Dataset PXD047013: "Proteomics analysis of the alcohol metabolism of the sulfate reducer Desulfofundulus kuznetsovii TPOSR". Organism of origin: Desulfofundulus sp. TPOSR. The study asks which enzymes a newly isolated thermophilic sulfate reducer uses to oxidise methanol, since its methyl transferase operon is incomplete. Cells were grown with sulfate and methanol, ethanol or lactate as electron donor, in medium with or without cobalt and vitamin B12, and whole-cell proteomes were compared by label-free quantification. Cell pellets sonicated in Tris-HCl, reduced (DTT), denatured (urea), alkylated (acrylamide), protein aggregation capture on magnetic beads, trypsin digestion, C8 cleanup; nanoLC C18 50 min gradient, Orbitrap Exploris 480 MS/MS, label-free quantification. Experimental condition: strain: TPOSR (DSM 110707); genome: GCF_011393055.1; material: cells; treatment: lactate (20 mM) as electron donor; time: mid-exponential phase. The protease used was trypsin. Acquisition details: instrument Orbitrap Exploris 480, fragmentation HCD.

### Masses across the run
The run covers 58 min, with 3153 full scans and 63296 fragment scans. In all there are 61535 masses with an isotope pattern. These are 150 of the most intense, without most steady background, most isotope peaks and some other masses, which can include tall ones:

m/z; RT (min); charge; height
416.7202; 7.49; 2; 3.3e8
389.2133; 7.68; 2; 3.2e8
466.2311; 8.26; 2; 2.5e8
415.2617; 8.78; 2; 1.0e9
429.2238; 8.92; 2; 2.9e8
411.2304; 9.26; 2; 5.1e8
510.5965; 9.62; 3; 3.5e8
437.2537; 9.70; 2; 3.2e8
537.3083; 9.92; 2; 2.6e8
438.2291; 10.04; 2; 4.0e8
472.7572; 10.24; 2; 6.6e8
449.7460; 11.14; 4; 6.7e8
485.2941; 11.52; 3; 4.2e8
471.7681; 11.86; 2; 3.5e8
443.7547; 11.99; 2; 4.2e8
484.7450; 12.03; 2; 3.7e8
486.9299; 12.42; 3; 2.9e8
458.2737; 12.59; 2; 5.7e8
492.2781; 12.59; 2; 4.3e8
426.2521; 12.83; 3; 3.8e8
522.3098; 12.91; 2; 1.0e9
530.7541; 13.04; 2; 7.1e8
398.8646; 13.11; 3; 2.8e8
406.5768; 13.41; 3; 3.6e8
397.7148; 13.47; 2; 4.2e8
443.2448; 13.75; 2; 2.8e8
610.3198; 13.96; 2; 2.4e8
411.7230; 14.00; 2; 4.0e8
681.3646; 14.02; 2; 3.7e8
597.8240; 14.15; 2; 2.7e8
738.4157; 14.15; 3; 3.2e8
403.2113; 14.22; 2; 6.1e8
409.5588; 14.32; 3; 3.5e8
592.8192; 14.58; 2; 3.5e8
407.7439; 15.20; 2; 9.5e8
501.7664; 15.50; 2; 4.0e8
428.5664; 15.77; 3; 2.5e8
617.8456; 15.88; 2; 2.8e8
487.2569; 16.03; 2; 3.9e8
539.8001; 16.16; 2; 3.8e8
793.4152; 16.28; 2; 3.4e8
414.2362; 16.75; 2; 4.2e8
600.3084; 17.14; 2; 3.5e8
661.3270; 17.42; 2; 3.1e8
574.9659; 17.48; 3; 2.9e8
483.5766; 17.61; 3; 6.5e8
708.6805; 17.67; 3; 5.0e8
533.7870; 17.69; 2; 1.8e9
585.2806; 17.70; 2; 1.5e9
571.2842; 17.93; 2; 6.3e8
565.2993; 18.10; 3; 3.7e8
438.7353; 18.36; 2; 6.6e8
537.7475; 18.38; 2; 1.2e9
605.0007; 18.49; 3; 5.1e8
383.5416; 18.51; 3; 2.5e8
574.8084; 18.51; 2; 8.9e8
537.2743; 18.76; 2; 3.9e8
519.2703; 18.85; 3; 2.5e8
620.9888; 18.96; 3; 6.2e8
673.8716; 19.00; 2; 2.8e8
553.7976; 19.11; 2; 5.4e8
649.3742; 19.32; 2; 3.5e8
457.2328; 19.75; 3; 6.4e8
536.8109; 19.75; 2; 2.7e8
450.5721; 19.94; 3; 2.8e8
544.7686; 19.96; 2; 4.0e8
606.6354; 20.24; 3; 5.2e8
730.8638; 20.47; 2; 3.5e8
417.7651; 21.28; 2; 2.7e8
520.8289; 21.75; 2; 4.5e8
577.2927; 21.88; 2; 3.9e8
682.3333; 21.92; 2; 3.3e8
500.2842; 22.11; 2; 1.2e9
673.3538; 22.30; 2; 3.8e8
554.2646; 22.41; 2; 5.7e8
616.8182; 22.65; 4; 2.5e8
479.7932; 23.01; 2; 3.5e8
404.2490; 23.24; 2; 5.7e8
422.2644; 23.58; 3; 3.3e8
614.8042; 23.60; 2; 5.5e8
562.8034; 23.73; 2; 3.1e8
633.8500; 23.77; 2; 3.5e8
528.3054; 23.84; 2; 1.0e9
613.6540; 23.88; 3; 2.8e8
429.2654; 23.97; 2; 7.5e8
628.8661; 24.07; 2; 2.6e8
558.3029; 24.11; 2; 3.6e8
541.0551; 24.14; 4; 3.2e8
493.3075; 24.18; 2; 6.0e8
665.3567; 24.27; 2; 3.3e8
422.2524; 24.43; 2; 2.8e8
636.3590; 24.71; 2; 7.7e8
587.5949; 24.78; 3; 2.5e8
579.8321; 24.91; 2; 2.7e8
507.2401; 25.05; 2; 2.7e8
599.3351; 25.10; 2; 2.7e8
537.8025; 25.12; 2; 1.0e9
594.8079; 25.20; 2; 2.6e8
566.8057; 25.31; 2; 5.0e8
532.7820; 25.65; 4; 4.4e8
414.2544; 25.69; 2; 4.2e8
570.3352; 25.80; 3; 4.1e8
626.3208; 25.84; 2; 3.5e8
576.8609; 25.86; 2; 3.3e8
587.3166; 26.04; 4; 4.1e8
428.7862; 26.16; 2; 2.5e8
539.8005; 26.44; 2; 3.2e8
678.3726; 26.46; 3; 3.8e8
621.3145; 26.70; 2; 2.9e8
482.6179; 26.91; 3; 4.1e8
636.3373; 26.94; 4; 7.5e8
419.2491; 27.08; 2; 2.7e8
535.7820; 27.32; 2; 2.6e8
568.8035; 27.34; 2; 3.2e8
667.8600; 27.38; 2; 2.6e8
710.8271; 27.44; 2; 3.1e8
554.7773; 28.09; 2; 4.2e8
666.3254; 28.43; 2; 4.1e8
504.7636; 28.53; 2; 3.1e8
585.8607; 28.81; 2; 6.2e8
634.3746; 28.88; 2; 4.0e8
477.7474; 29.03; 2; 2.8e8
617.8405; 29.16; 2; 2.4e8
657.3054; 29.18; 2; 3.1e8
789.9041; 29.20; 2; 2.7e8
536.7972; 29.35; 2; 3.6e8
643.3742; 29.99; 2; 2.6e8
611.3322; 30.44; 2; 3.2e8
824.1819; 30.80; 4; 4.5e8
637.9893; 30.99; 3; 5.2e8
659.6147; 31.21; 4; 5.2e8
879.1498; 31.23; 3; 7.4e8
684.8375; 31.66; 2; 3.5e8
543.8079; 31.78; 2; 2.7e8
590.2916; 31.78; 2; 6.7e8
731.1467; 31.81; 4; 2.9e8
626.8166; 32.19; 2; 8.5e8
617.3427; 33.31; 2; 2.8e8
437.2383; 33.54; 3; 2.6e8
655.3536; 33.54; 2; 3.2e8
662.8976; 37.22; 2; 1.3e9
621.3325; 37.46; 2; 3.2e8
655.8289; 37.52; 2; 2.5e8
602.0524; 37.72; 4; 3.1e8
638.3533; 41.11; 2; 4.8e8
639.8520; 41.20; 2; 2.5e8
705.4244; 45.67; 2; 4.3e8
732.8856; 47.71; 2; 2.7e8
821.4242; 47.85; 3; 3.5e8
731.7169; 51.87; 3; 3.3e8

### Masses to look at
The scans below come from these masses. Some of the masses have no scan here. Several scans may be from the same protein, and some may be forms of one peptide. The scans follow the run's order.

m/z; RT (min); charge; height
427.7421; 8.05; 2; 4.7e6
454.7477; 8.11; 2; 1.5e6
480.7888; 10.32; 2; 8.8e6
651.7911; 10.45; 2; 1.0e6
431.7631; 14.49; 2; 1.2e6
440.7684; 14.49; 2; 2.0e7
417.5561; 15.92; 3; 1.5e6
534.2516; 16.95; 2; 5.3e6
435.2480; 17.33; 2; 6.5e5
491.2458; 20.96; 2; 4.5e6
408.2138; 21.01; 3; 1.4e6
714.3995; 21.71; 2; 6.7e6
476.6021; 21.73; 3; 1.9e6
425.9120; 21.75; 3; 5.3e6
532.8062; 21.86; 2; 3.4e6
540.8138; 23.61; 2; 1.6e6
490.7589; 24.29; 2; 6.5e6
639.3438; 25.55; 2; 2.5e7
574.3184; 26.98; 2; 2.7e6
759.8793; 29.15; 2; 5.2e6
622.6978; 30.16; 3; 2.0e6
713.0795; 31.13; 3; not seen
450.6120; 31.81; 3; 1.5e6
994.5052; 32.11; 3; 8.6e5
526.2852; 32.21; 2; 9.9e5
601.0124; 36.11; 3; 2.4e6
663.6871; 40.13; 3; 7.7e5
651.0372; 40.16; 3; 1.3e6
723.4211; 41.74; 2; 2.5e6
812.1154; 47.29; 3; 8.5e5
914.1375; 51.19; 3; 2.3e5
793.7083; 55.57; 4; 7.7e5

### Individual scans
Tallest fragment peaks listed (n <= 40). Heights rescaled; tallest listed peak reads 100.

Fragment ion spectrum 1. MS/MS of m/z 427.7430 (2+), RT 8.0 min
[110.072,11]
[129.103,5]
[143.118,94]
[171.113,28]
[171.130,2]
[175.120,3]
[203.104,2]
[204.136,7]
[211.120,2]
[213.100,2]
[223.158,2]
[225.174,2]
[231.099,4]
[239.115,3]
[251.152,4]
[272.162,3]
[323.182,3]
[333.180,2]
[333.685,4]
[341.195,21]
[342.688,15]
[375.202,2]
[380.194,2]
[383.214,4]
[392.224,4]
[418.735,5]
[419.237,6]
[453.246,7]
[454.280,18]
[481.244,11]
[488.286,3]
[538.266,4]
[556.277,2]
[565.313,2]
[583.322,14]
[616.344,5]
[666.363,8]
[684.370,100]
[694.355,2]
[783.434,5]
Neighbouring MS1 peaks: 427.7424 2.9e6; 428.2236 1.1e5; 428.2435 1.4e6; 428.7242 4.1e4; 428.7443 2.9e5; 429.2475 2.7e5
Interpretation: AVTELHGK 0.99
Assignments: 684.370 -> y6 | 143.118 -> a2 | 171.113 -> b2 | 341.195 -> y3 | 454.280 -> y4 | 342.688 -> y6^2+ | 583.322 -> y5 | 110.072 -> imm(H) | 481.244 -> internal-TELH | 666.363 -> y6-18 | 204.136 -> y2 | 129.103 -> y1-18 | 418.735 -> parent-18^2+ | 783.434 -> y7 | 251.152 -> internal-LH | 392.224 -> y7^2+ | 231.099 -> internal-TE | 333.685 -> y6-18^2+ | 383.214 -> y7-18^2+ | 323.182 -> y3-18 | 272.162 -> b3 | 203.104 -> internal-TE-28 | 380.194 -> internal-ELH | 565.313 -> y5-18 | 223.158 -> internal-LH-28

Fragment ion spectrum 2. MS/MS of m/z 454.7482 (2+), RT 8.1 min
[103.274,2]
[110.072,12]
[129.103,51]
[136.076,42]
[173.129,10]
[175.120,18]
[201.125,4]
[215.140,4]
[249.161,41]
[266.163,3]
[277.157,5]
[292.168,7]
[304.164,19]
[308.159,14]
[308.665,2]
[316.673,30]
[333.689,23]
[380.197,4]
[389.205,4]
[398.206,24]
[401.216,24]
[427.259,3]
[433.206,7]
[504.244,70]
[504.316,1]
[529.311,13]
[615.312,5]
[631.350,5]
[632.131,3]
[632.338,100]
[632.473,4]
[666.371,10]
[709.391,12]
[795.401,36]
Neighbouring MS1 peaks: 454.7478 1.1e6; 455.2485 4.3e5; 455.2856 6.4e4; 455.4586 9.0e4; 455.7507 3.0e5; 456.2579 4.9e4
Interpretation: LYKAEER 0.99
Assignments: 632.338 -> y5 | 504.244 -> y4 | 136.076 -> imm(Y) | 249.161 -> a2 | 795.401 -> y6 | 316.673 -> y5^2+ | 398.206 -> y6^2+ | 304.164 -> y2 | 175.120 -> y1 | 308.159 -> y5-17^2+ | 433.206 -> y3 | 292.168 -> internal-YK | 277.157 -> b2 | 615.312 -> y5-17 | 389.205 -> y6-18^2+

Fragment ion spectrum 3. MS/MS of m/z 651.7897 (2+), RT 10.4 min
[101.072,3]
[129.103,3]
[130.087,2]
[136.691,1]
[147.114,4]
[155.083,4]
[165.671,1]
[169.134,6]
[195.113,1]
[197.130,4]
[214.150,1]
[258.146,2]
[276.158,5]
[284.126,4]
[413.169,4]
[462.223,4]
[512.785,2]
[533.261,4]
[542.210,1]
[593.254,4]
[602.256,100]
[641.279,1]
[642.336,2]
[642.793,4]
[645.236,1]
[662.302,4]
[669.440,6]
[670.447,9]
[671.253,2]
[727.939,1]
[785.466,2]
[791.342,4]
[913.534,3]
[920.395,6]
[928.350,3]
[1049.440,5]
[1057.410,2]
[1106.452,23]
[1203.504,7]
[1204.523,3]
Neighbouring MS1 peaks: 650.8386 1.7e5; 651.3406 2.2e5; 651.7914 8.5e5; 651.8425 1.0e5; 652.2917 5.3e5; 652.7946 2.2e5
Interpretation: VPGEEEAGEEKE 0.99
Assignments: 602.256 -> y11^2+ | 1106.452 -> y10 | 1203.504 -> y11 | 920.395 -> y8 | 169.134 -> a2 | 1049.440 -> y9 | 276.158 -> y2 | 791.342 -> y7 | 593.254 -> y11-18^2+ | 197.130 -> b2 | 413.169 -> internal-PGEE | 155.083 -> internal-PG | 662.302 -> y6 | 284.126 -> internal-PGE | 642.793 -> parent-18^2+ | 258.146 -> y2-18 | 641.279 -> b6 | 542.210 -> internal-PGEEE

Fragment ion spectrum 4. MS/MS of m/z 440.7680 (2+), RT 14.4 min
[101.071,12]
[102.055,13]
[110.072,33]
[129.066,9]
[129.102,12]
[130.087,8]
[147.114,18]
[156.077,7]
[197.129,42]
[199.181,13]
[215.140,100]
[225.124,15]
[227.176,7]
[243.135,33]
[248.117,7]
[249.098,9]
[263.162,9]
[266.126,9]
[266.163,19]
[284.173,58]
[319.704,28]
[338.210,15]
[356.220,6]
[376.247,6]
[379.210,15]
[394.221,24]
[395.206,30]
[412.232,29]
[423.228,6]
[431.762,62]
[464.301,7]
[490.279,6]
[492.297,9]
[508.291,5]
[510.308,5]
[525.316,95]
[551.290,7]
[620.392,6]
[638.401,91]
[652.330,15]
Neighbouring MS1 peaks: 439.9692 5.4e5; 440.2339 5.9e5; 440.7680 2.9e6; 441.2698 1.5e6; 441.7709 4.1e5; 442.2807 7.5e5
Interpretation: ELLLQHK 0.99
Assignments: 215.140 -> a2 | 525.316 -> y4 | 638.401 -> y5 | 431.762 -> parent-18^2+ | 284.173 -> y2 | 243.135 -> b2 | 110.072 -> imm(H) | 395.206 -> y3-17 | 412.232 -> y3 | 319.704 -> y5^2+ | 394.221 -> y3-18 | 266.163 -> y2-18 | 147.114 -> y1 | 379.210 -> internal-LQH | 338.210 -> b3-18 | 225.124 -> b2-18 | 199.181 -> internal-LL-28 | 102.055 -> a1 | 101.071 -> imm(Q) | 129.102 -> y1-18 | 492.297 -> internal-LLQH | 263.162 -> y4^2+ | 266.126 -> internal-QH | 130.087 -> y1-17 | 227.176 -> internal-LL | 356.220 -> b3 | 376.247 -> y6^2+ | 508.291 -> y4-17

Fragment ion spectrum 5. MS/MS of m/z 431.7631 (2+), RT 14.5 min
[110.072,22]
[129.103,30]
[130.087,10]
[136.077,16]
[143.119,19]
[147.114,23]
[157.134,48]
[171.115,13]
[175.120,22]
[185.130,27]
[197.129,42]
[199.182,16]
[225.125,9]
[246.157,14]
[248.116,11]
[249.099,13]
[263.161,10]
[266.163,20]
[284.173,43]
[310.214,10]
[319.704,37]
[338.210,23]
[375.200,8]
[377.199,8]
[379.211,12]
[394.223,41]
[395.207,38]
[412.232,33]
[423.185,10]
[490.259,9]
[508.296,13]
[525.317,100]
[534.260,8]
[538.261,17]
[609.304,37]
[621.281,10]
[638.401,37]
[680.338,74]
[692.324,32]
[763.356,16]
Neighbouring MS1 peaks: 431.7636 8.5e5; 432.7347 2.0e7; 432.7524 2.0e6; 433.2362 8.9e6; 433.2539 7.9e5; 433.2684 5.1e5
Against scan 4, this peptide measures about 18.01 Da lighter. Shared peaks include that scan's y1, y2, y3, y4, y4^2+, y5 and y5^2+. Shifted by that mass: scan 4's b2 to 225.125, b3 to 338.210.
Interpretation: [-18.0106]-ELLLQHK 0.75
Assignments: 525.317 -> y4 | 284.173 -> y2 | 197.129 -> a2 | 394.223 -> y3-18 | 395.207 -> y3-17 | 319.704 -> y5^2+ | 638.401 -> y5 | 412.232 -> y3 | 129.103 -> y1-18 | 338.210 -> b3 | 147.114 -> y1 | 110.072 -> imm(H) | 266.163 -> y2-18 | 379.211 -> internal-LQH | 263.161 -> y4^2+ | 310.214 -> a3 | 130.087 -> y1-17 | 225.125 -> b2

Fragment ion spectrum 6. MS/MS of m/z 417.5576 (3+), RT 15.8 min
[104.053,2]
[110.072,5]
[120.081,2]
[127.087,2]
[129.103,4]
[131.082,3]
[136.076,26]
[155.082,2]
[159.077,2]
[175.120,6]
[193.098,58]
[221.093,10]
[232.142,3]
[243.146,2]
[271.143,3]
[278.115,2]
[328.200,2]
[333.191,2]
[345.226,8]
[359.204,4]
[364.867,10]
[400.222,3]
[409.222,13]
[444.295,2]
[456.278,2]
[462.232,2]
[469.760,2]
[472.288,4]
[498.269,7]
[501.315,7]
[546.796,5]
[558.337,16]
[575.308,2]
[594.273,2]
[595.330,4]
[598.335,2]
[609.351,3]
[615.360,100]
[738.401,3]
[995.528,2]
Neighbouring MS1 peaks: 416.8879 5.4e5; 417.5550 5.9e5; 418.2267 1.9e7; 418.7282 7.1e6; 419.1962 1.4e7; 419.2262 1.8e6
Interpretation: TGPGSIEHLSPR 0.90
Assignments: 364.867 -> y10^3+ | 498.269 -> y9^2+ | 175.120 -> y1 | 546.796 -> y10^2+ | 110.072 -> imm(H) | 359.204 -> y3 | 472.288 -> y4 | 131.082 -> a2 | 738.401 -> y6 | 609.351 -> y5 | 159.077 -> b2 | 469.760 -> y8^2+ | 575.308 -> y11^2+ | 995.528 -> y9

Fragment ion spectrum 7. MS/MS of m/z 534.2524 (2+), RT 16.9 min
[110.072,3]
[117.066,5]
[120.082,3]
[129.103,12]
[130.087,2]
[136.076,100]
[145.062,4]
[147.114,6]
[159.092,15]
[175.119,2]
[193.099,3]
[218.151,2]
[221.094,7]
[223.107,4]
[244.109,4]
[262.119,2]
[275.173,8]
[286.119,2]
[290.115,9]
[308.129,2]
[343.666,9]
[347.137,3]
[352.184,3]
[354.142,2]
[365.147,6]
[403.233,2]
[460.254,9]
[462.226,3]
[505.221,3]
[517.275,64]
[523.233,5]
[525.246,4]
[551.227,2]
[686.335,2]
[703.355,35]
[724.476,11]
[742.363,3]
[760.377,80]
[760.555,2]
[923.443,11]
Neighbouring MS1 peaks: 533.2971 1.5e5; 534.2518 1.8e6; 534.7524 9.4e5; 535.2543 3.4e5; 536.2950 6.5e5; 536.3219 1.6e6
Interpretation: GSYGWGGQGAK 0.99
Assignments: 136.076 -> imm(Y) | 760.377 -> y8 | 517.275 -> y6 | 703.355 -> y7 | 159.092 -> imm(W) | 129.103 -> y1-18 | 923.443 -> y9 | 290.115 -> b3-18 | 460.254 -> y5 | 343.666 -> y7-17^2+ | 275.173 -> y3 | 221.094 -> internal-YG | 147.114 -> y1 | 365.147 -> b4 | 117.066 -> a2 | 523.233 -> a5 | 525.246 -> parent-18^2+ | 145.062 -> b2 | 244.109 -> internal-GW | 347.137 -> b4-18 | 462.226 -> y9^2+ | 193.099 -> internal-YG-28 | 352.184 -> y7^2+ | 551.227 -> b5 | 218.151 -> y2 | 686.335 -> y7-17 | 308.129 -> b3 | 130.087 -> y1-17 | 403.233 -> y4

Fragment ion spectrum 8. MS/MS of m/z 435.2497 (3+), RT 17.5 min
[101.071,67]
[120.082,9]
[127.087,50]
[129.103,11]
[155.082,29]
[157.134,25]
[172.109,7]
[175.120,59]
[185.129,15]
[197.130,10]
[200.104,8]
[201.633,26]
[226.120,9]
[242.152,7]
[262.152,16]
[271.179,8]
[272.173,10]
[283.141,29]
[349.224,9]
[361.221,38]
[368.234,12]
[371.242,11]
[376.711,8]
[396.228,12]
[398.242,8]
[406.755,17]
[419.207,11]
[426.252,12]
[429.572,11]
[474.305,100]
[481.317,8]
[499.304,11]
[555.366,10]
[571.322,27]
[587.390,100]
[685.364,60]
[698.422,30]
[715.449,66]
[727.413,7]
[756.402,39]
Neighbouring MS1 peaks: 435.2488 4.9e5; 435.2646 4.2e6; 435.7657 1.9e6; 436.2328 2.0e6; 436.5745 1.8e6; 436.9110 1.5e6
Interpretation: no confident match

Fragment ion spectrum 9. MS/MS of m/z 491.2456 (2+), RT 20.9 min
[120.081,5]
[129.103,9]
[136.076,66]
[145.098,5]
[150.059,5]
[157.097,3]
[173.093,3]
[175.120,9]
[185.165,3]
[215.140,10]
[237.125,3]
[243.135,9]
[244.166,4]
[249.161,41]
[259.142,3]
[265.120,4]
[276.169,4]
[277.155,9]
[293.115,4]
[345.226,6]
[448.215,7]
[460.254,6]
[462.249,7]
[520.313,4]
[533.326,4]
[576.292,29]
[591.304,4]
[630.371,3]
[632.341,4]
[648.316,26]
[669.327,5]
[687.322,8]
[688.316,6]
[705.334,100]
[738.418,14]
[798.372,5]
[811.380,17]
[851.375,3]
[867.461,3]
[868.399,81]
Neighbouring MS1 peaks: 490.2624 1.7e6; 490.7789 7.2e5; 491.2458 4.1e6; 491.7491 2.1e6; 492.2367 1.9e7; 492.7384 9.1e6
Interpretation: IYENWTR 0.99
Assignments: 705.334 -> y5 | 868.399 -> y6 | 136.076 -> imm(Y) | 249.161 -> a2 | 576.292 -> y4 | 175.120 -> y1 | 277.155 -> b2 | 687.322 -> y5-18 | 462.249 -> y3 | 688.316 -> b5-18 | 293.115 -> internal-YE | 265.120 -> internal-YE-28 | 276.169 -> y2 | 851.375 -> y6-17
Probable second peptide in the scan: ATYGMDIGR (2+), giving 173.093 -> b2 | 345.226 -> y3 | 460.254 -> y4 | 648.316 -> y6 | 811.380 -> y7

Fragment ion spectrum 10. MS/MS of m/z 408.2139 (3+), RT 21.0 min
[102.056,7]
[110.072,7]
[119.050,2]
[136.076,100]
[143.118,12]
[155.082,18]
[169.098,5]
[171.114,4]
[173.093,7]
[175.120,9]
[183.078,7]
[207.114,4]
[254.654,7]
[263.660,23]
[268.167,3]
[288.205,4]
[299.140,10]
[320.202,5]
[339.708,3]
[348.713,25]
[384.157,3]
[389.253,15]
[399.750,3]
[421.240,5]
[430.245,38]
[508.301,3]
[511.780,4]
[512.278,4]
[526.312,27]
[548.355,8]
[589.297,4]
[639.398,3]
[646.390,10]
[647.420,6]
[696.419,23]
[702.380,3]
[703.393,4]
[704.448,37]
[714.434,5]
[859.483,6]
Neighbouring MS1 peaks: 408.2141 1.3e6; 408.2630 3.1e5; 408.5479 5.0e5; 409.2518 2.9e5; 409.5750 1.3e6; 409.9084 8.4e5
Interpretation: EAYYGIHTLR 0.99
Assignments: 136.076 -> imm(Y) | 430.245 -> y7^2+ | 526.312 -> y4 | 348.713 -> y6^2+ | 696.419 -> y6 | 263.660 -> y4^2+ | 389.253 -> y3 | 143.118 -> internal-GI-28 | 175.120 -> y1 | 110.072 -> imm(H) | 254.654 -> y4-18^2+ | 183.078 -> b2-18 | 173.093 -> a2 | 102.056 -> a1 | 859.483 -> y7 | 320.202 -> y5^2+ | 421.240 -> y7-18^2+ | 288.205 -> y2 | 512.278 -> y8^2+ isotope | 511.780 -> y8^2+ | 171.114 -> internal-GI | 639.398 -> y5 | 508.301 -> y4-18 | 339.708 -> y6-18^2+ | 384.157 -> internal-YYG

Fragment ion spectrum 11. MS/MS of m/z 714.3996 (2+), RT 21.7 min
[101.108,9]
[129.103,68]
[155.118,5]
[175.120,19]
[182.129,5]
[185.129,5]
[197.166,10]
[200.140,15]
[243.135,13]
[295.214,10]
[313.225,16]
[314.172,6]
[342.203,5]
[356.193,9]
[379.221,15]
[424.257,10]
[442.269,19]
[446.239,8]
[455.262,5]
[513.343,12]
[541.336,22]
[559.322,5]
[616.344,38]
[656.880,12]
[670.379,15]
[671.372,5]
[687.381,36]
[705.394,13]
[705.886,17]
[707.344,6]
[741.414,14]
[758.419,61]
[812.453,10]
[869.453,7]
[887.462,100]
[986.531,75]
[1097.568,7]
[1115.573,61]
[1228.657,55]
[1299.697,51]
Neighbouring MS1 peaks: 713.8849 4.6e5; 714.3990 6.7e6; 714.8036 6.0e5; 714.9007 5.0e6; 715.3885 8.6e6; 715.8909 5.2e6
Interpretation: KALEVEAAGLAAER 0.99
Assignments: 887.462 -> y9 | 986.531 -> y10 | 758.419 -> y8 | 1115.573 -> y11 | 1228.657 -> y12 | 1299.697 -> y13 | 616.344 -> y6 | 687.381 -> y7 | 541.336 -> b5 | 442.269 -> b4 | 175.120 -> y1 | 705.886 -> parent-17^2+ | 313.225 -> b3 | 670.379 -> b6 | 200.140 -> b2 | 741.414 -> b7 | 243.135 -> internal-LE | 705.394 -> parent-18^2+ | 513.343 -> a5 | 424.257 -> b4-18 | 812.453 -> b8 | 295.214 -> b3-18 | 101.108 -> a1 | 446.239 -> y4 | 869.453 -> y9-18 | 1097.568 -> y11-18 | 314.172 -> internal-ALE | 182.129 -> b2-18 | 185.129 -> internal-AL | 559.322 -> y5 | 342.203 -> internal-LEV

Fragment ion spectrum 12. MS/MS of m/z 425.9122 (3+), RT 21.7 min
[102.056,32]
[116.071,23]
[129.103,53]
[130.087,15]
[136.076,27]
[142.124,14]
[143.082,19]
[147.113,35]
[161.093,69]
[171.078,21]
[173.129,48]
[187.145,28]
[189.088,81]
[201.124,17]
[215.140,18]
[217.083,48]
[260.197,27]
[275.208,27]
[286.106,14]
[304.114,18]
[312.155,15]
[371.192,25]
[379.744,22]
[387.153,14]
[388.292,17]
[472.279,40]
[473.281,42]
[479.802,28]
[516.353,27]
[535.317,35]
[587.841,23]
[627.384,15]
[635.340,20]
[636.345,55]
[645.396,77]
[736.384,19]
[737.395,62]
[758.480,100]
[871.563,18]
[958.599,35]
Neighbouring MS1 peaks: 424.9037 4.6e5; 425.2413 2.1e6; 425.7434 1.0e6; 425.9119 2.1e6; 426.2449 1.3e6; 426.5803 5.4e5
Interpretation: TSESILEQIKK 0.99
Assignments: 758.480 -> y6 | 189.088 -> b2 | 645.396 -> y5 | 161.093 -> a2 | 129.103 -> y1-18 | 217.083 -> internal-SE | 173.129 -> internal-SI-28 | 147.113 -> y1 | 535.317 -> y9-18^2+ | 958.599 -> y8 | 102.056 -> imm(E) | 479.802 -> y8^2+ | 516.353 -> y4 | 275.208 -> y2 | 371.192 -> internal-LEQ | 587.841 -> y10^2+ | 379.744 -> y6^2+ | 171.078 -> b2-18 | 871.563 -> y7 | 304.114 -> internal-SES | 201.124 -> internal-SI | 388.292 -> y3 | 627.384 -> y5-18 | 130.087 -> y1-17 | 387.153 -> b4-18 | 286.106 -> internal-SES-18

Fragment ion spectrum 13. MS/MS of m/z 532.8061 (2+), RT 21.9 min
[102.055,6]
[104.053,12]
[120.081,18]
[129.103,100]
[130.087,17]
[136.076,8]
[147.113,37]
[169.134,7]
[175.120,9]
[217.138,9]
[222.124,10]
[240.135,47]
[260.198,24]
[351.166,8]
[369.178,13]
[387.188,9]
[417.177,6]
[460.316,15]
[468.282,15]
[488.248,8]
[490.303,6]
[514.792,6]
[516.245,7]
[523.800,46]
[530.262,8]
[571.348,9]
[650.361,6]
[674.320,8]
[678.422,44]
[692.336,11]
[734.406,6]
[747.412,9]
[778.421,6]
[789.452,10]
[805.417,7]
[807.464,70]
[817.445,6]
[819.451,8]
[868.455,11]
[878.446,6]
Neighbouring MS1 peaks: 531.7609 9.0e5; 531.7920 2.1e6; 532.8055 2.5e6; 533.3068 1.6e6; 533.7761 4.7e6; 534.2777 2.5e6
Interpretation: EKEFASILK 0.99
Assignments: 129.103 -> y1-18 | 807.464 -> y7 | 240.135 -> b2-18 | 523.800 -> parent-18^2+ | 678.422 -> y6 | 147.113 -> y1 | 260.198 -> y2 | 120.081 -> imm(F) | 130.087 -> y1-17 | 460.316 -> y4 | 468.282 -> y8^2+ | 369.178 -> b3-18 | 692.336 -> b6 | 789.452 -> y7-18 | 387.188 -> b3 | 674.320 -> b6-18 | 516.245 -> b4-18 | 805.417 -> b7 | 102.055 -> a1

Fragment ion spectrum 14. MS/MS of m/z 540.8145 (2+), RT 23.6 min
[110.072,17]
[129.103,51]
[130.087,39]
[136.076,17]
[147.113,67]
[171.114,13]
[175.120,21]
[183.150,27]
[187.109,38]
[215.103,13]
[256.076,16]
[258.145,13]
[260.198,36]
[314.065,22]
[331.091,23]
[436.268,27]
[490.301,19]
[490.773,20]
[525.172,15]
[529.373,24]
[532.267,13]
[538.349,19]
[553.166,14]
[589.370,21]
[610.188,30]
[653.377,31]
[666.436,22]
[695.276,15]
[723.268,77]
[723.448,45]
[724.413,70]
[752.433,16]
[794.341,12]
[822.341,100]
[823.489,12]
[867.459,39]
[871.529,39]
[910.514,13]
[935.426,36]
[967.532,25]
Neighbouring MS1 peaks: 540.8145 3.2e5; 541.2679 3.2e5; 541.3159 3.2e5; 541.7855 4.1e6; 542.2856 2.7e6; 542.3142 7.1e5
Interpretation: LGSVADIIHR 0.99
Assignments: 724.413 -> y6 | 653.377 -> y5 | 967.532 -> y9 | 175.120 -> y1 | 538.349 -> y4 | 110.072 -> imm(H) | 258.145 -> b3 | 910.514 -> y8 | 171.114 -> b2 | 823.489 -> y7

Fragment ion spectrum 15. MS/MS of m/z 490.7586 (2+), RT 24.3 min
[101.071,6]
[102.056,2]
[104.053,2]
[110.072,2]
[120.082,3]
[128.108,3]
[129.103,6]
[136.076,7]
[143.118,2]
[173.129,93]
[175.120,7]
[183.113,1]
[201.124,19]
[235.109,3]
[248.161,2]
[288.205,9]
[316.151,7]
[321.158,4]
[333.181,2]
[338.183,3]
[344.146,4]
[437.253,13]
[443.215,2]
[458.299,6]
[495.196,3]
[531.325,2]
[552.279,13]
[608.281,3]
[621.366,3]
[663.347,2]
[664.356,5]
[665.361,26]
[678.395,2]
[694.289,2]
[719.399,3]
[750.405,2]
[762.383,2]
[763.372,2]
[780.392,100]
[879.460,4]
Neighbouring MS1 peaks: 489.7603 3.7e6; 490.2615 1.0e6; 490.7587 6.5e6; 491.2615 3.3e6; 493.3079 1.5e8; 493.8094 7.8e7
Interpretation: TVDLDVYR 0.99
Assignments: 780.392 -> y6 | 173.129 -> a2 | 665.361 -> y5 | 201.124 -> b2 | 437.253 -> y3 | 552.279 -> y4 | 316.151 -> b3 | 175.120 -> y1 | 136.076 -> imm(Y) | 879.460 -> y7 | 321.158 -> y2-17 | 344.146 -> internal-DLD | 338.183 -> y2 | 762.383 -> y6-18 | 763.372 -> y6-17 | 333.181 -> y5^2+ | 443.215 -> internal-VDLD | 183.113 -> b2-18
Probable second peptide in the scan: NGAHDIIEYPLTK (3+), giving 248.161 -> y2 | 458.299 -> y4 | 495.196 -> b5 | 608.281 -> b6 | 621.366 -> y5 | 750.405 -> y6

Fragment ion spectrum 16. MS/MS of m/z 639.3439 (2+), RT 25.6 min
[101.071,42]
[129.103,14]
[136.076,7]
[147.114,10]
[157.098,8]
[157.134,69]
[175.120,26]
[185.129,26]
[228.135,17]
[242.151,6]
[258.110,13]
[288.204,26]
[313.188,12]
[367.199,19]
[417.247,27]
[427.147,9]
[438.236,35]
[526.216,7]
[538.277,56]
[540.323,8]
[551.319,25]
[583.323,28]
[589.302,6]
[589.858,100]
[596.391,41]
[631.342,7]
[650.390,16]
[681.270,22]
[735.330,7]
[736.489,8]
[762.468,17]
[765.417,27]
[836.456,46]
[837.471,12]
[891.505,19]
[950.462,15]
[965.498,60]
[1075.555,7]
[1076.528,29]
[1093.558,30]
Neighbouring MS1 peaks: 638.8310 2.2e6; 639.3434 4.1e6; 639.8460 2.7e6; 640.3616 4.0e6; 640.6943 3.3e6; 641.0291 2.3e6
Interpretation: ALQEADVIAGYK 0.99
Assignments: 157.134 -> a2 | 965.498 -> y9 | 538.277 -> y10-18^2+ | 836.456 -> y8 | 101.071 -> imm(Q) | 438.236 -> y4 | 1093.558 -> y10 | 1076.528 -> y10-17 | 765.417 -> y7 | 185.129 -> b2 | 551.319 -> y5 | 367.199 -> y3 | 650.390 -> y6 | 129.103 -> y1-18 | 258.110 -> internal-QE | 313.188 -> b3 | 147.114 -> y1 | 136.076 -> imm(Y) | 1075.555 -> y10-18 | 242.151 -> internal-LQ

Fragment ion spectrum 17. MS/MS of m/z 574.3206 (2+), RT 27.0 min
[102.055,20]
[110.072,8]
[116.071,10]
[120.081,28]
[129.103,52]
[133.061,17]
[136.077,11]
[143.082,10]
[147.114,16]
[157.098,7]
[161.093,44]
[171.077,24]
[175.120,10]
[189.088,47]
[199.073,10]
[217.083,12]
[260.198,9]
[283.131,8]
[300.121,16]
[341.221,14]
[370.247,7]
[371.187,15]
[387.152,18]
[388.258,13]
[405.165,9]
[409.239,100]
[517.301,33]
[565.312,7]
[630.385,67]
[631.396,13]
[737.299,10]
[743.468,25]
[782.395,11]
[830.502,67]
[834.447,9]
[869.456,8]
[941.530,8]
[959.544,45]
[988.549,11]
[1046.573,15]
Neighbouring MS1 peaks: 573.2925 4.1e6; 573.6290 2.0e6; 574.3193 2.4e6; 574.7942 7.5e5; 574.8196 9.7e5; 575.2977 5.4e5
Against scan 12, this peptide measures about 128.09 Da lighter. Shared peaks include scan 12's b2 and y1. Moved by the same mass: that scan's y3 to 260.198 (y2 here), y4 to 388.258 (y3 here), y5 to 517.301 (y4 here), y6 to 630.385 (y5 here), y7 to 743.468 (y6 here).
Interpretation: TSESILEQIK 0.90
Assignments: 830.502 -> y7 | 630.385 -> y5 | 129.103 -> y1-18 | 189.088 -> b2 | 959.544 -> y8 | 161.093 -> a2 | 517.301 -> y4 | 743.468 -> y6 | 171.077 -> b2-18 | 102.055 -> imm(E) | 387.152 -> b4-18 | 147.114 -> y1 | 300.121 -> b3-18 | 1046.573 -> y9 | 388.258 -> y3 | 217.083 -> internal-SE | 199.073 -> internal-SE-18 | 405.165 -> b4 | 260.198 -> y2 | 941.530 -> y8-18 | 565.312 -> parent-18^2+ | 370.247 -> y3-18

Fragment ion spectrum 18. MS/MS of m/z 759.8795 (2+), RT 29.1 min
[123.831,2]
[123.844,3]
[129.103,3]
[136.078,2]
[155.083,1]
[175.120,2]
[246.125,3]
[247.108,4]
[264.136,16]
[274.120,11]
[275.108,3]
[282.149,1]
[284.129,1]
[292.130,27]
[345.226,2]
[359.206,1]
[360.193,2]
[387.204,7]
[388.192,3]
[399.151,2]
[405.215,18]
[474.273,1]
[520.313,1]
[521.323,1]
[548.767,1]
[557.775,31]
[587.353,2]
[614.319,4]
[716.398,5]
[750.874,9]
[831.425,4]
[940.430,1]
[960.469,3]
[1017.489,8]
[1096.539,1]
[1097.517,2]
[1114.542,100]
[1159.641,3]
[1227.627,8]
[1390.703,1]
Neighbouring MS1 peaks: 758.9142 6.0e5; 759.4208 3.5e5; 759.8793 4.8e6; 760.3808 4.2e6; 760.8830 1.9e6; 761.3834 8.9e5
Interpretation: QYIPGEDELEAVR 0.99
Assignments: 1114.542 -> y10 | 557.775 -> y10^2+ | 292.130 -> b2 | 405.215 -> b3 | 264.136 -> a2 | 274.120 -> b2-18 | 750.874 -> parent-18^2+ | 1017.489 -> y9 | 1227.627 -> y11 | 387.204 -> b3-18 | 716.398 -> y6 | 614.319 -> y11^2+ | 831.425 -> y7 | 960.469 -> y8 | 388.192 -> b3-17 | 345.226 -> y3 | 587.353 -> y5 | 175.120 -> y1 | 399.151 -> internal-PGED | 1097.517 -> y10-17 | 136.078 -> imm(Y) | 155.083 -> internal-PG | 1096.539 -> y10-18 | 548.767 -> y10-18^2+ | 1390.703 -> y12 | 474.273 -> y4

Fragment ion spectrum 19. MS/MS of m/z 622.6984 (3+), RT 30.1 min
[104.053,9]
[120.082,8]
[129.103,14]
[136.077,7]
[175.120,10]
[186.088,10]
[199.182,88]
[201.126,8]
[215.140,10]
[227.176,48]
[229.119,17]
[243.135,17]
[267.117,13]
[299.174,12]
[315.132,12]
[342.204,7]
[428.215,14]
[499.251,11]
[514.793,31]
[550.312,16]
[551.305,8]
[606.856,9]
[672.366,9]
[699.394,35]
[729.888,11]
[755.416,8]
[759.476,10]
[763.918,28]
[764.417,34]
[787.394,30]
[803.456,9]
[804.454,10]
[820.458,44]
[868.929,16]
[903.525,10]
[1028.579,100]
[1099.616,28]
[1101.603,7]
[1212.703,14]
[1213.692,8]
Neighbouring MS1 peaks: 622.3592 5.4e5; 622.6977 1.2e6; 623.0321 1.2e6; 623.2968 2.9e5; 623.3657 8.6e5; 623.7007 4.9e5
Interpretation: LIIEGQLAPGDKLLTER 0.99
Assignments: 1028.579 -> y9 | 199.182 -> a2 | 227.176 -> b2 | 820.458 -> y15^2+ | 699.394 -> y13^2+ | 764.417 -> y14^2+ isotope | 514.793 -> y9^2+ | 763.918 -> y14^2+ | 1099.616 -> y10 | 243.135 -> internal-IE | 550.312 -> y10^2+ | 1212.703 -> y11 | 428.215 -> internal-IEGQ | 299.174 -> internal-GQL | 315.132 -> internal-EGQ | 759.476 -> y6 | 215.140 -> internal-LT | 186.088 -> internal-GQ | 175.120 -> y1 | 606.856 -> y11^2+

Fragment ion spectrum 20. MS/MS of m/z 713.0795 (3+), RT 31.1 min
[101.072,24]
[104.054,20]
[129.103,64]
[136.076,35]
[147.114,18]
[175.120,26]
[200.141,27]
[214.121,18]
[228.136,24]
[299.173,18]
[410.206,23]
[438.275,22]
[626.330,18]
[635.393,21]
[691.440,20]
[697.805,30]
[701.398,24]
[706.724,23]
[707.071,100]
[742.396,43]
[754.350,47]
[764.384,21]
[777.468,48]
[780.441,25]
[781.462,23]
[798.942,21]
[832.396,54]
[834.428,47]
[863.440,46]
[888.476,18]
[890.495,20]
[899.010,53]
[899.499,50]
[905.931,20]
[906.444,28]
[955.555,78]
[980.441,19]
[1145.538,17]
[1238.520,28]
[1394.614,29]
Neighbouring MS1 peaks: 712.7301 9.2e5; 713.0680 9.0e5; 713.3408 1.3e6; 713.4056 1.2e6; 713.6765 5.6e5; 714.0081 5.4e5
Interpretation: QVINEGDILVALGRNEKLR 0.90
Assignments: 707.071 -> parent-18^3+ | 955.555 -> y17^2+ | 899.010 -> y16^2+ | 777.468 -> y14^2+ | 200.141 -> a2 | 175.120 -> y1 | 101.072 -> a1 | 228.136 -> b2 | 890.495 -> y16-17^2+ | 691.440 -> y12^2+

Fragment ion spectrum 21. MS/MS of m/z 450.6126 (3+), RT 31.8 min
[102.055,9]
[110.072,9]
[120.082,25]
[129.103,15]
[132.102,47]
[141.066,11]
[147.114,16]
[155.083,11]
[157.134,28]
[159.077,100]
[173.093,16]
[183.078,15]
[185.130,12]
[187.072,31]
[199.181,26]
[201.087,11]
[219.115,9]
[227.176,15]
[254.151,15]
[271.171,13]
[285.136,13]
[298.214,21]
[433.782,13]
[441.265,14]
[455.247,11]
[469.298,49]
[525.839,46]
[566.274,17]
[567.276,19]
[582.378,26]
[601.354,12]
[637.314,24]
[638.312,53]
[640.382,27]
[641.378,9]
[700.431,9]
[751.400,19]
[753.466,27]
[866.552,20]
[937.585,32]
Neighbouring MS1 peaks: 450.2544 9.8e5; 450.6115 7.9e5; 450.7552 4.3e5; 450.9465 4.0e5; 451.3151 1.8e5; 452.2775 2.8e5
Interpretation: DALIALIKEHVK 0.99
Assignments: 159.077 -> a2 | 469.298 -> y8^2+ | 525.839 -> y9^2+ | 937.585 -> y8 | 187.072 -> b2 | 157.134 -> internal-AL-28 | 640.382 -> y5 | 753.466 -> y6 | 582.378 -> y10^2+ | 199.181 -> internal-LI-28 | 298.214 -> internal-ALI | 866.552 -> y7 | 147.114 -> y1 | 129.103 -> y1-18 | 227.176 -> internal-LI | 433.782 -> y7^2+ | 185.130 -> internal-AL | 110.072 -> imm(H) | 102.055 -> imm(E)

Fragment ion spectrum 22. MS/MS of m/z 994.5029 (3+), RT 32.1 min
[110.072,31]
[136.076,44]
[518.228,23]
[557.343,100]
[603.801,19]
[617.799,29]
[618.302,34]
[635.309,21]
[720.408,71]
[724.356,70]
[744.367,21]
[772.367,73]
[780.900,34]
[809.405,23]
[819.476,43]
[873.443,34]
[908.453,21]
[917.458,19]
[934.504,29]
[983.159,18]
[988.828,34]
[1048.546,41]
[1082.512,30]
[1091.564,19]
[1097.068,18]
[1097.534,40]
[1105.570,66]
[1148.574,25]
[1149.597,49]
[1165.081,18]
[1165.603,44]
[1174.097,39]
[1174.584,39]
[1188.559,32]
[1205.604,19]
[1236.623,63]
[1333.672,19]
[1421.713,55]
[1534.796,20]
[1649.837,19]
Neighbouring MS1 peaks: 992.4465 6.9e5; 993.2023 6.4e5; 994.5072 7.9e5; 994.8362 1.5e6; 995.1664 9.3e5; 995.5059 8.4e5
Interpretation: GDYSLVHPLDHVNLGQSTNDVYPTALR 0.99
Assignments: 557.343 -> y5 | 772.367 -> b7 | 720.408 -> y6 | 724.356 -> b13^2+ | 1105.570 -> y20^2+ | 1236.623 -> y11 | 1421.713 -> y13 | 1149.597 -> y10 | 136.076 -> imm(Y) | 819.476 -> y7 | 1048.546 -> y9 | 1097.534 -> b10 | 1174.097 -> y21^2+ | 988.828 -> parent-17^3+ | 873.443 -> b16^2+ | 780.900 -> b14^2+ | 618.302 -> b11^2+ isotope | 110.072 -> imm(H) | 617.799 -> b11^2+ | 934.504 -> y8 | 809.405 -> b15^2+ | 518.228 -> b5-18 | 635.309 -> b6 | 744.367 -> a7 | 1534.796 -> y14 | 1333.672 -> b12 | 1097.068 -> y20-17^2+

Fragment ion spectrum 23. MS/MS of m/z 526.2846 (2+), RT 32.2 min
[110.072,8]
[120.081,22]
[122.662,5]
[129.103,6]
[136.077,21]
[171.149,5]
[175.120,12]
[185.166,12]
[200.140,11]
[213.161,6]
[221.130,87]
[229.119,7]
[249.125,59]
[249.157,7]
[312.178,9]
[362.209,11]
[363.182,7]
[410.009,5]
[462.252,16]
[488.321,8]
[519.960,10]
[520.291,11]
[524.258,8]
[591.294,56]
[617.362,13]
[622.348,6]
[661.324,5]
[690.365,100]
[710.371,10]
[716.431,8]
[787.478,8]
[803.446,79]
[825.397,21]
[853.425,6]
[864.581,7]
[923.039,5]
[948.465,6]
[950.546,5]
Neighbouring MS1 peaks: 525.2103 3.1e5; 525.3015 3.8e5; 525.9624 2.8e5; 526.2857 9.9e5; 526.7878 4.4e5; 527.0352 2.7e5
Interpretation: TFIVEVMGR 0.99
Assignments: 690.365 -> y6 | 221.130 -> a2 | 803.446 -> y7 | 249.125 -> b2 | 591.294 -> y5 | 120.081 -> imm(F) | 462.252 -> y4 | 175.120 -> y1 | 185.166 -> internal-IV-28 | 362.209 -> b3 | 229.119 -> internal-VE | 363.182 -> y3 | 213.161 -> internal-IV

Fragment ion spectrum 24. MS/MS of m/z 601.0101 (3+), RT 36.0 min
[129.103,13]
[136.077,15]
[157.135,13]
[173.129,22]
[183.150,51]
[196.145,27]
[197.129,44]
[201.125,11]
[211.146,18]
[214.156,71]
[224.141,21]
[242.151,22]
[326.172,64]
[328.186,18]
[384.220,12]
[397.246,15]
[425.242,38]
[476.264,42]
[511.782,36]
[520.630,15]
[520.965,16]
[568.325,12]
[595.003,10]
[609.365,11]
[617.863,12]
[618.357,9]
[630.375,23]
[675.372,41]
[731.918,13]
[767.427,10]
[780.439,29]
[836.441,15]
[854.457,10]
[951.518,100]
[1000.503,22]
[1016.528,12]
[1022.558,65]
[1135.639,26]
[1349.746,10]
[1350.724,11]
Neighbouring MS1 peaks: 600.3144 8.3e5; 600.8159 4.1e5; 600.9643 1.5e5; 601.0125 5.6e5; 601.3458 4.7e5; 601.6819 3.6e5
Interpretation: QLPIDVIAPSHGVIWR 0.99
Assignments: 951.518 -> y8 | 214.156 -> a2 | 1022.558 -> y9 | 326.172 -> internal-PID | 183.150 -> internal-LP-28 | 476.264 -> y8^2+ | 675.372 -> y12^2+ | 425.242 -> internal-PIDV | 511.782 -> y9^2+ | 780.439 -> y14^2+ | 1135.639 -> y10 | 630.375 -> y5 | 242.151 -> b2 | 224.141 -> b2-18 | 328.186 -> internal-IDV | 211.146 -> internal-LP | 520.965 -> y14^3+ isotope | 520.630 -> y14^3+ | 731.918 -> y13^2+ | 617.863 -> y11^2+ | 384.220 -> y6^2+ | 568.325 -> y10^2+ | 609.365 -> internal-PIDVIA | 595.003 -> parent-18^3+ | 1349.746 -> y12 | 767.427 -> y6

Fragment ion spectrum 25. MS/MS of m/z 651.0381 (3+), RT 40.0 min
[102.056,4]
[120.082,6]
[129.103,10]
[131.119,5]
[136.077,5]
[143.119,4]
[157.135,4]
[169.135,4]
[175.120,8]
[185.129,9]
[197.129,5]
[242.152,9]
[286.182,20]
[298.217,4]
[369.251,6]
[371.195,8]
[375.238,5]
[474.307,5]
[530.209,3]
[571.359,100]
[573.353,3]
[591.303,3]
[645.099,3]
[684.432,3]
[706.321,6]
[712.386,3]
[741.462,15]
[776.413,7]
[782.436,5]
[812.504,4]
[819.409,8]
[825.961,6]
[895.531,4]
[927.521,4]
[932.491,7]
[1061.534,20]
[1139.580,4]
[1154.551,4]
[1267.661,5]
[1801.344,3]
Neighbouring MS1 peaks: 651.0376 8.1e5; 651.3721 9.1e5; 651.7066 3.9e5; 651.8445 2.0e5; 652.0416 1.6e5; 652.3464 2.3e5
Interpretation: IALALQDGLEDAGIPVTVR 0.99
Assignments: 571.359 -> y5 | 286.182 -> y5^2+ | 741.462 -> y7 | 242.152 -> internal-LQ | 185.129 -> b2 | 175.120 -> y1 | 369.251 -> b4 | 474.307 -> y4 | 197.129 -> internal-PV | 782.436 -> b8 | 1267.661 -> b13 | 375.238 -> y3 | 298.217 -> b3 | 169.135 -> internal-PV-28 | 157.135 -> a2 | 895.531 -> b9 | 812.504 -> y8 | 102.056 -> imm(E) | 1139.580 -> b11 | 927.521 -> y9 | 684.432 -> y6

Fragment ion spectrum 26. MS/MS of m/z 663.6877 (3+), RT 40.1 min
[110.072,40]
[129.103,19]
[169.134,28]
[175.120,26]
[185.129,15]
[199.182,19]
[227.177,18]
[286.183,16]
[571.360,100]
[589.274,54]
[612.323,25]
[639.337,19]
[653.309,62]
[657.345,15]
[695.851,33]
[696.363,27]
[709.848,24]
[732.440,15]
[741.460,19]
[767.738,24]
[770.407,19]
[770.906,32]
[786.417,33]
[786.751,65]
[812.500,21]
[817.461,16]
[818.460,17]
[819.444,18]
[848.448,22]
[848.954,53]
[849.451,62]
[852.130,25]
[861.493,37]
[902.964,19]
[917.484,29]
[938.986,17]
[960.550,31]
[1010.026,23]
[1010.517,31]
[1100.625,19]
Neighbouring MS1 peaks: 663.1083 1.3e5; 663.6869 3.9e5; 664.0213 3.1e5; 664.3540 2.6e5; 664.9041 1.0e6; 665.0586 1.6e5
Interpretation: IALALQDGLEDAGIPVTVR, carrying a potassium ion in place of a proton (+37.956 Da) at an undetermined site 0.40
Assignments: 571.360 -> y5 | 175.120 -> y1 | 812.500 -> y8 | 902.964 -> y17^2+ | 741.460 -> y7 | 286.183 -> y5^2+ | 185.129 -> b2

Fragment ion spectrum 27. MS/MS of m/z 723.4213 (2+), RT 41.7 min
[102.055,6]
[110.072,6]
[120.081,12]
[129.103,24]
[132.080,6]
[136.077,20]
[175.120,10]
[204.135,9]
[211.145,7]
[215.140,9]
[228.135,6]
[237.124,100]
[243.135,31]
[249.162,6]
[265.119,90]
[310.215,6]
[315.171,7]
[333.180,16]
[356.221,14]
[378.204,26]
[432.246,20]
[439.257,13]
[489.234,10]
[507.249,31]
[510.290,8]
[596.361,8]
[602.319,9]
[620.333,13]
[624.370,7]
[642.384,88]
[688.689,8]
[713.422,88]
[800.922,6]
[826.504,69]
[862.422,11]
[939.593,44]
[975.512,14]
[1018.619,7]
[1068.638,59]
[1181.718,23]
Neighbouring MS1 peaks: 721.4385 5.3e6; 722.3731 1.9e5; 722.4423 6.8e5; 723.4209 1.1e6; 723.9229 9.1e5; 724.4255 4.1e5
Interpretation: TYIELIAPIVEGK 0.99
Assignments: 237.124 -> a2 | 265.119 -> b2 | 642.384 -> y6 | 713.422 -> y7 | 826.504 -> y8 | 1068.638 -> y10 | 939.593 -> y9 | 507.249 -> b4 | 243.135 -> internal-IE | 378.204 -> b3 | 129.103 -> y1-18 | 1181.718 -> y11 | 432.246 -> y4 | 136.077 -> imm(Y) | 333.180 -> y3 | 356.221 -> internal-IEL | 620.333 -> b5 | 439.257 -> internal-PIVE | 489.234 -> b4-18 | 215.140 -> internal-IE-28 | 602.319 -> b5-18 | 204.135 -> y2 | 315.171 -> y3-18 | 211.145 -> internal-PI | 624.370 -> y6-18 | 310.215 -> internal-PIV | 102.055 -> imm(E)

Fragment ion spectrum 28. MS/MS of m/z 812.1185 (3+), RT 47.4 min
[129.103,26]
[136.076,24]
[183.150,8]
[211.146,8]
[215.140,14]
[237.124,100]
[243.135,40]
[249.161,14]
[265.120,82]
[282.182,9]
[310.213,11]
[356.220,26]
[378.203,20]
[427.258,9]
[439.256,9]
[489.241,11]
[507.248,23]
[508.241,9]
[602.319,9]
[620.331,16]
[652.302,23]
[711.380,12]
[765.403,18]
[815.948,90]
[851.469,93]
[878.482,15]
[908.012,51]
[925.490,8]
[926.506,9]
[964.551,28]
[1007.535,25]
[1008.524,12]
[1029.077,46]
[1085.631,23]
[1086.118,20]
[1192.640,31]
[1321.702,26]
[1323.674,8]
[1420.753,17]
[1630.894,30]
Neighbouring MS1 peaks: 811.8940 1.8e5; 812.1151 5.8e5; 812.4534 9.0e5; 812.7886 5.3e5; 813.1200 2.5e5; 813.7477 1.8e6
Relative to scan 27, the neutral mass is about 988.51 Da heavier. Shared peaks include scan 27's b2, b3, b4 and b5. Moved by the same mass: scan 27's y2 to 1192.640 (y11 here), y4 to 1420.753 (y13 here), y6 to 1630.894 (y15 here).
Interpretation: TYIELIAPIVEGKEIISTGMTR 0.99
Assignments: 237.124 -> a2 | 851.469 -> y16^2+ | 815.948 -> y15^2+ | 265.120 -> b2 | 908.012 -> y17^2+ | 1029.077 -> y19^2+ | 243.135 -> internal-IE | 1192.640 -> y11 | 1630.894 -> y15 | 964.551 -> y18^2+ | 356.220 -> internal-IEL | 1007.535 -> y9 | 136.076 -> imm(Y) | 507.248 -> b4 | 378.203 -> b3 | 765.403 -> y7 | 1420.753 -> y13 | 620.331 -> b5 | 878.482 -> y8 | 215.140 -> internal-IE-28 | 489.241 -> b4-18 | 310.213 -> internal-PIV | 282.182 -> internal-IAP | 602.319 -> b5-18 | 439.256 -> internal-PIVE | 427.258 -> internal-ELIA | 211.146 -> internal-PI | 183.150 -> internal-PI-28

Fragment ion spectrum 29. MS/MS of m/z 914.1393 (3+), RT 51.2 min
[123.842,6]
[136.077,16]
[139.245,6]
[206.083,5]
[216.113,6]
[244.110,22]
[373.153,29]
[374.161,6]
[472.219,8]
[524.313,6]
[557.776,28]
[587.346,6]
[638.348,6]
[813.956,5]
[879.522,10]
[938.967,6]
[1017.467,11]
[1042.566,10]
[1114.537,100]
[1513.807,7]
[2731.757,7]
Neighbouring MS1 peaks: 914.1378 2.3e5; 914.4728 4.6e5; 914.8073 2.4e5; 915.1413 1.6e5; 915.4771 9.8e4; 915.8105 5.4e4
Relative to scan 18, this peptide measures about 1221.65 Da heavier. The peaks in common include that scan's y5, y9, y10 and y10^2+.
Interpretation: GWEVPLDVVNLQYIPGEDELEAVR 0.90
Assignments: 1114.537 -> y10 | 373.153 -> b3 | 557.776 -> y10^2+ | 244.110 -> b2 | 136.077 -> imm(Y) | 1017.467 -> y9 | 472.219 -> b4 | 587.346 -> y5 | 638.348 -> internal-PLDVVN | 216.113 -> a2

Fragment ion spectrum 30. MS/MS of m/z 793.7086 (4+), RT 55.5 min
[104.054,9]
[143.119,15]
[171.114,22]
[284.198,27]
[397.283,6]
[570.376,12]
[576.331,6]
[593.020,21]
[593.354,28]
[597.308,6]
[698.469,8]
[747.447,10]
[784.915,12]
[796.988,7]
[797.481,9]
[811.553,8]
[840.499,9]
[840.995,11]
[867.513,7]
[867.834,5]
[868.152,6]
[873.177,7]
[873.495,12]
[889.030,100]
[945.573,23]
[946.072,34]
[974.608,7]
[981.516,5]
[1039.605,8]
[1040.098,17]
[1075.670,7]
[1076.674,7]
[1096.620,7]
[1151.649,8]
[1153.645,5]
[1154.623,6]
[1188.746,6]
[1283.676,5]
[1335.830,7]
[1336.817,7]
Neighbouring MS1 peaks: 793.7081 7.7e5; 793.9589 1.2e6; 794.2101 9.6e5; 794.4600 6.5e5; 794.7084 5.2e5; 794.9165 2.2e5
Interpretation: AVLIGTPTLNNGMLPSVSAFLTYLKGLRPK 0.99
Assignments: 889.030 -> y16^2+ | 946.072 -> y17^2+ isotope | 593.354 -> y16^3+ isotope | 284.198 -> b3 | 945.573 -> y17^2+ | 171.114 -> b2 | 593.020 -> y16^3+ | 1040.098 -> y19^2+ isotope | 143.119 -> a2 | 570.376 -> y5 | 840.995 -> y15^2+ isotope | 747.447 -> y13^2+ | 104.054 -> imm(M) | 840.499 -> y15^2+ | 1039.605 -> y19^2+ | 698.469 -> y6 | 811.553 -> y7 | 1151.649 -> b12 | 1076.674 -> y9 isotope | 974.608 -> y8 | 1075.670 -> y9 | 1096.620 -> y20^2+ | 1335.830 -> y11 | 796.988 -> y14^2+ | 1188.746 -> y10 | 397.283 -> b4 | 1153.645 -> y21^2+

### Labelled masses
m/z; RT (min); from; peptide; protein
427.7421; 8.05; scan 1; AVTELHGK; Trk system potassium uptake protein TrkA (A0A1M6F708)
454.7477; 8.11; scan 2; LYKAEER; Aspartate ammonia-lyase (A0A1M6ENG9)
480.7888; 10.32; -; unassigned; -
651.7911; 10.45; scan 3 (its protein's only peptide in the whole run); VPGEEEAGEEKE; rplY (rests on one peptide)
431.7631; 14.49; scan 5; [-18.0106]-ELLLQHK (uncertain); Cobalt-precorrin 3 C17-methyltransferase (A0A1M6DKQ3), if the peptide is right
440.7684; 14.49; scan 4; ELLLQHK; Cobalt-precorrin 3 C17-methyltransferase (A0A1M6DKQ3)
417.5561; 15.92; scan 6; TGPGSIEHLSPR; Cobalt-precorrin 3 C17-methyltransferase (A0A1M6DKQ3)
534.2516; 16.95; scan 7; GSYGWGGQGAK; Flavorubredoxin (A0A1M6G5M6)
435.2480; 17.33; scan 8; unassigned; -
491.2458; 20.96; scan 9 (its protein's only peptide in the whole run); IYENWTR; Calcineurin-like phosphoesterase domain-containing protein (A0A1M6MMS4) (rests on one peptide)
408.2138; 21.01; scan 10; EAYYGIHTLR; Aspartate ammonia-lyase (A0A1M6ENG9)
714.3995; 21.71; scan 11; KALEVEAAGLAAER; Transcriptional regulator, GntR family (A0A1M6B7C8)
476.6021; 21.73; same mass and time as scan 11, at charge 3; KALEVEAAGLAAER; Transcriptional regulator, GntR family (A0A1M6B7C8)
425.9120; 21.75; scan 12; TSESILEQIKK; Transcriptional regulator, GntR family (A0A1M6B7C8)
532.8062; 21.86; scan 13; EKEFASILK; Aspartate ammonia-lyase (A0A1M6ENG9)
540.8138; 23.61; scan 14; LGSVADIIHR; pfkA
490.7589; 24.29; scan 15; TVDLDVYR; pfkA
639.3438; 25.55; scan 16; ALQEADVIAGYK; Cobalt-precorrin 3 C17-methyltransferase (A0A1M6DKQ3)
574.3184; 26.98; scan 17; TSESILEQIK; Transcriptional regulator, GntR family (A0A1M6B7C8)
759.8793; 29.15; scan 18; QYIPGEDELEAVR; Flavorubredoxin (A0A1M6G5M6)
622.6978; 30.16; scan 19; LIIEGQLAPGDKLLTER; Transcriptional regulator, GntR family (A0A1M6B7C8)
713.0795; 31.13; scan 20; QVINEGDILVALGRNEKLR; Trk system potassium uptake protein TrkA (A0A1M6F708)
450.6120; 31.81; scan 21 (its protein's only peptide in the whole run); DALIALIKEHVK; Uncharacterized protein (A0A1M6MCK5) (rests on one peptide)
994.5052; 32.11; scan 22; GDYSLVHPLDHVNLGQSTNDVYPTALR; Aspartate ammonia-lyase (A0A1M6ENG9)
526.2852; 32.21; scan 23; TFIVEVMGR; pfkA
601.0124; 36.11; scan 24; QLPIDVIAPSHGVIWR; Flavorubredoxin (A0A1M6G5M6)
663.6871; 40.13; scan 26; IALALQDGLEDAGIPVTVR and a potassium ion in place of a proton (+37.956 Da), position not fixed by the fragments (only a guess); Flavorubredoxin (A0A1M6G5M6), if the peptide is right
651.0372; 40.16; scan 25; IALALQDGLEDAGIPVTVR; Flavorubredoxin (A0A1M6G5M6)
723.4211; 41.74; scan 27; TYIELIAPIVEGK; Cobalt-precorrin 3 C17-methyltransferase (A0A1M6DKQ3)
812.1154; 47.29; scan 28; TYIELIAPIVEGKEIISTGMTR; Cobalt-precorrin 3 C17-methyltransferase (A0A1M6DKQ3)
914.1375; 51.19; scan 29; GWEVPLDVVNLQYIPGEDELEAVR; Flavorubredoxin (A0A1M6G5M6)
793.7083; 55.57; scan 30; AVLIGTPTLNNGMLPSVSAFLTYLKGLRPK; Flavorubredoxin (A0A1M6G5M6)

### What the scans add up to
- Scans 1 and 20: 2 peptides of Trk system potassium uptake protein TrkA (SAMN02745219_01385, A0A1M6F708, Desulfofundulus thermosubterraneus). These scans cover residues 99-106 and 192-210 of its 214 residues.
- Scans 2, 10, 13 and 22: 4 peptides of Aspartate ammonia-lyase (SAMN02745219_01262, A0A1M6ENG9, Desulfofundulus thermosubterraneus). These scans cover residues 29-38, 133-159, 184-192 and 224-230 of its 490 residues.
- Scans 4, 6, 16, 27 and 28: 5 peptides of Cobalt-precorrin 3 C17-methyltransferase (SAMN02745219_00950, A0A1M6DKQ3, Desulfofundulus thermosubterraneus). These scans cover residues 4-15, 19-52 and 174-180 of its 240 residues. Scan 5 may belong here too.
- Scans 7, 18, 24, 25, 29 and 30: 6 peptides of Flavorubredoxin (SAMN02745219_01640, A0A1M6G5M6, Desulfofundulus thermosubterraneus). These scans cover residues 212-227, 263-281, 300-329, 337-347 and 357-380 of its 390 residues. Scan 26 may belong here too.
- Scans 11, 12, 17 and 19: 4 peptides of Transcriptional regulator, GntR family (SAMN02745219_00333, A0A1M6B7C8, Desulfofundulus thermosubterraneus). These scans cover residues 12-39 and 106-119 of its 245 residues.
- Scans 14, 15 and 23: 3 peptides of ATP-dependent 6-phosphofructokinase (pfkA, A0A1M6K6Q3, Desulfofundulus thermosubterraneus). These scans cover residues 54-63, 164-172 and 306-313 of its 320 residues.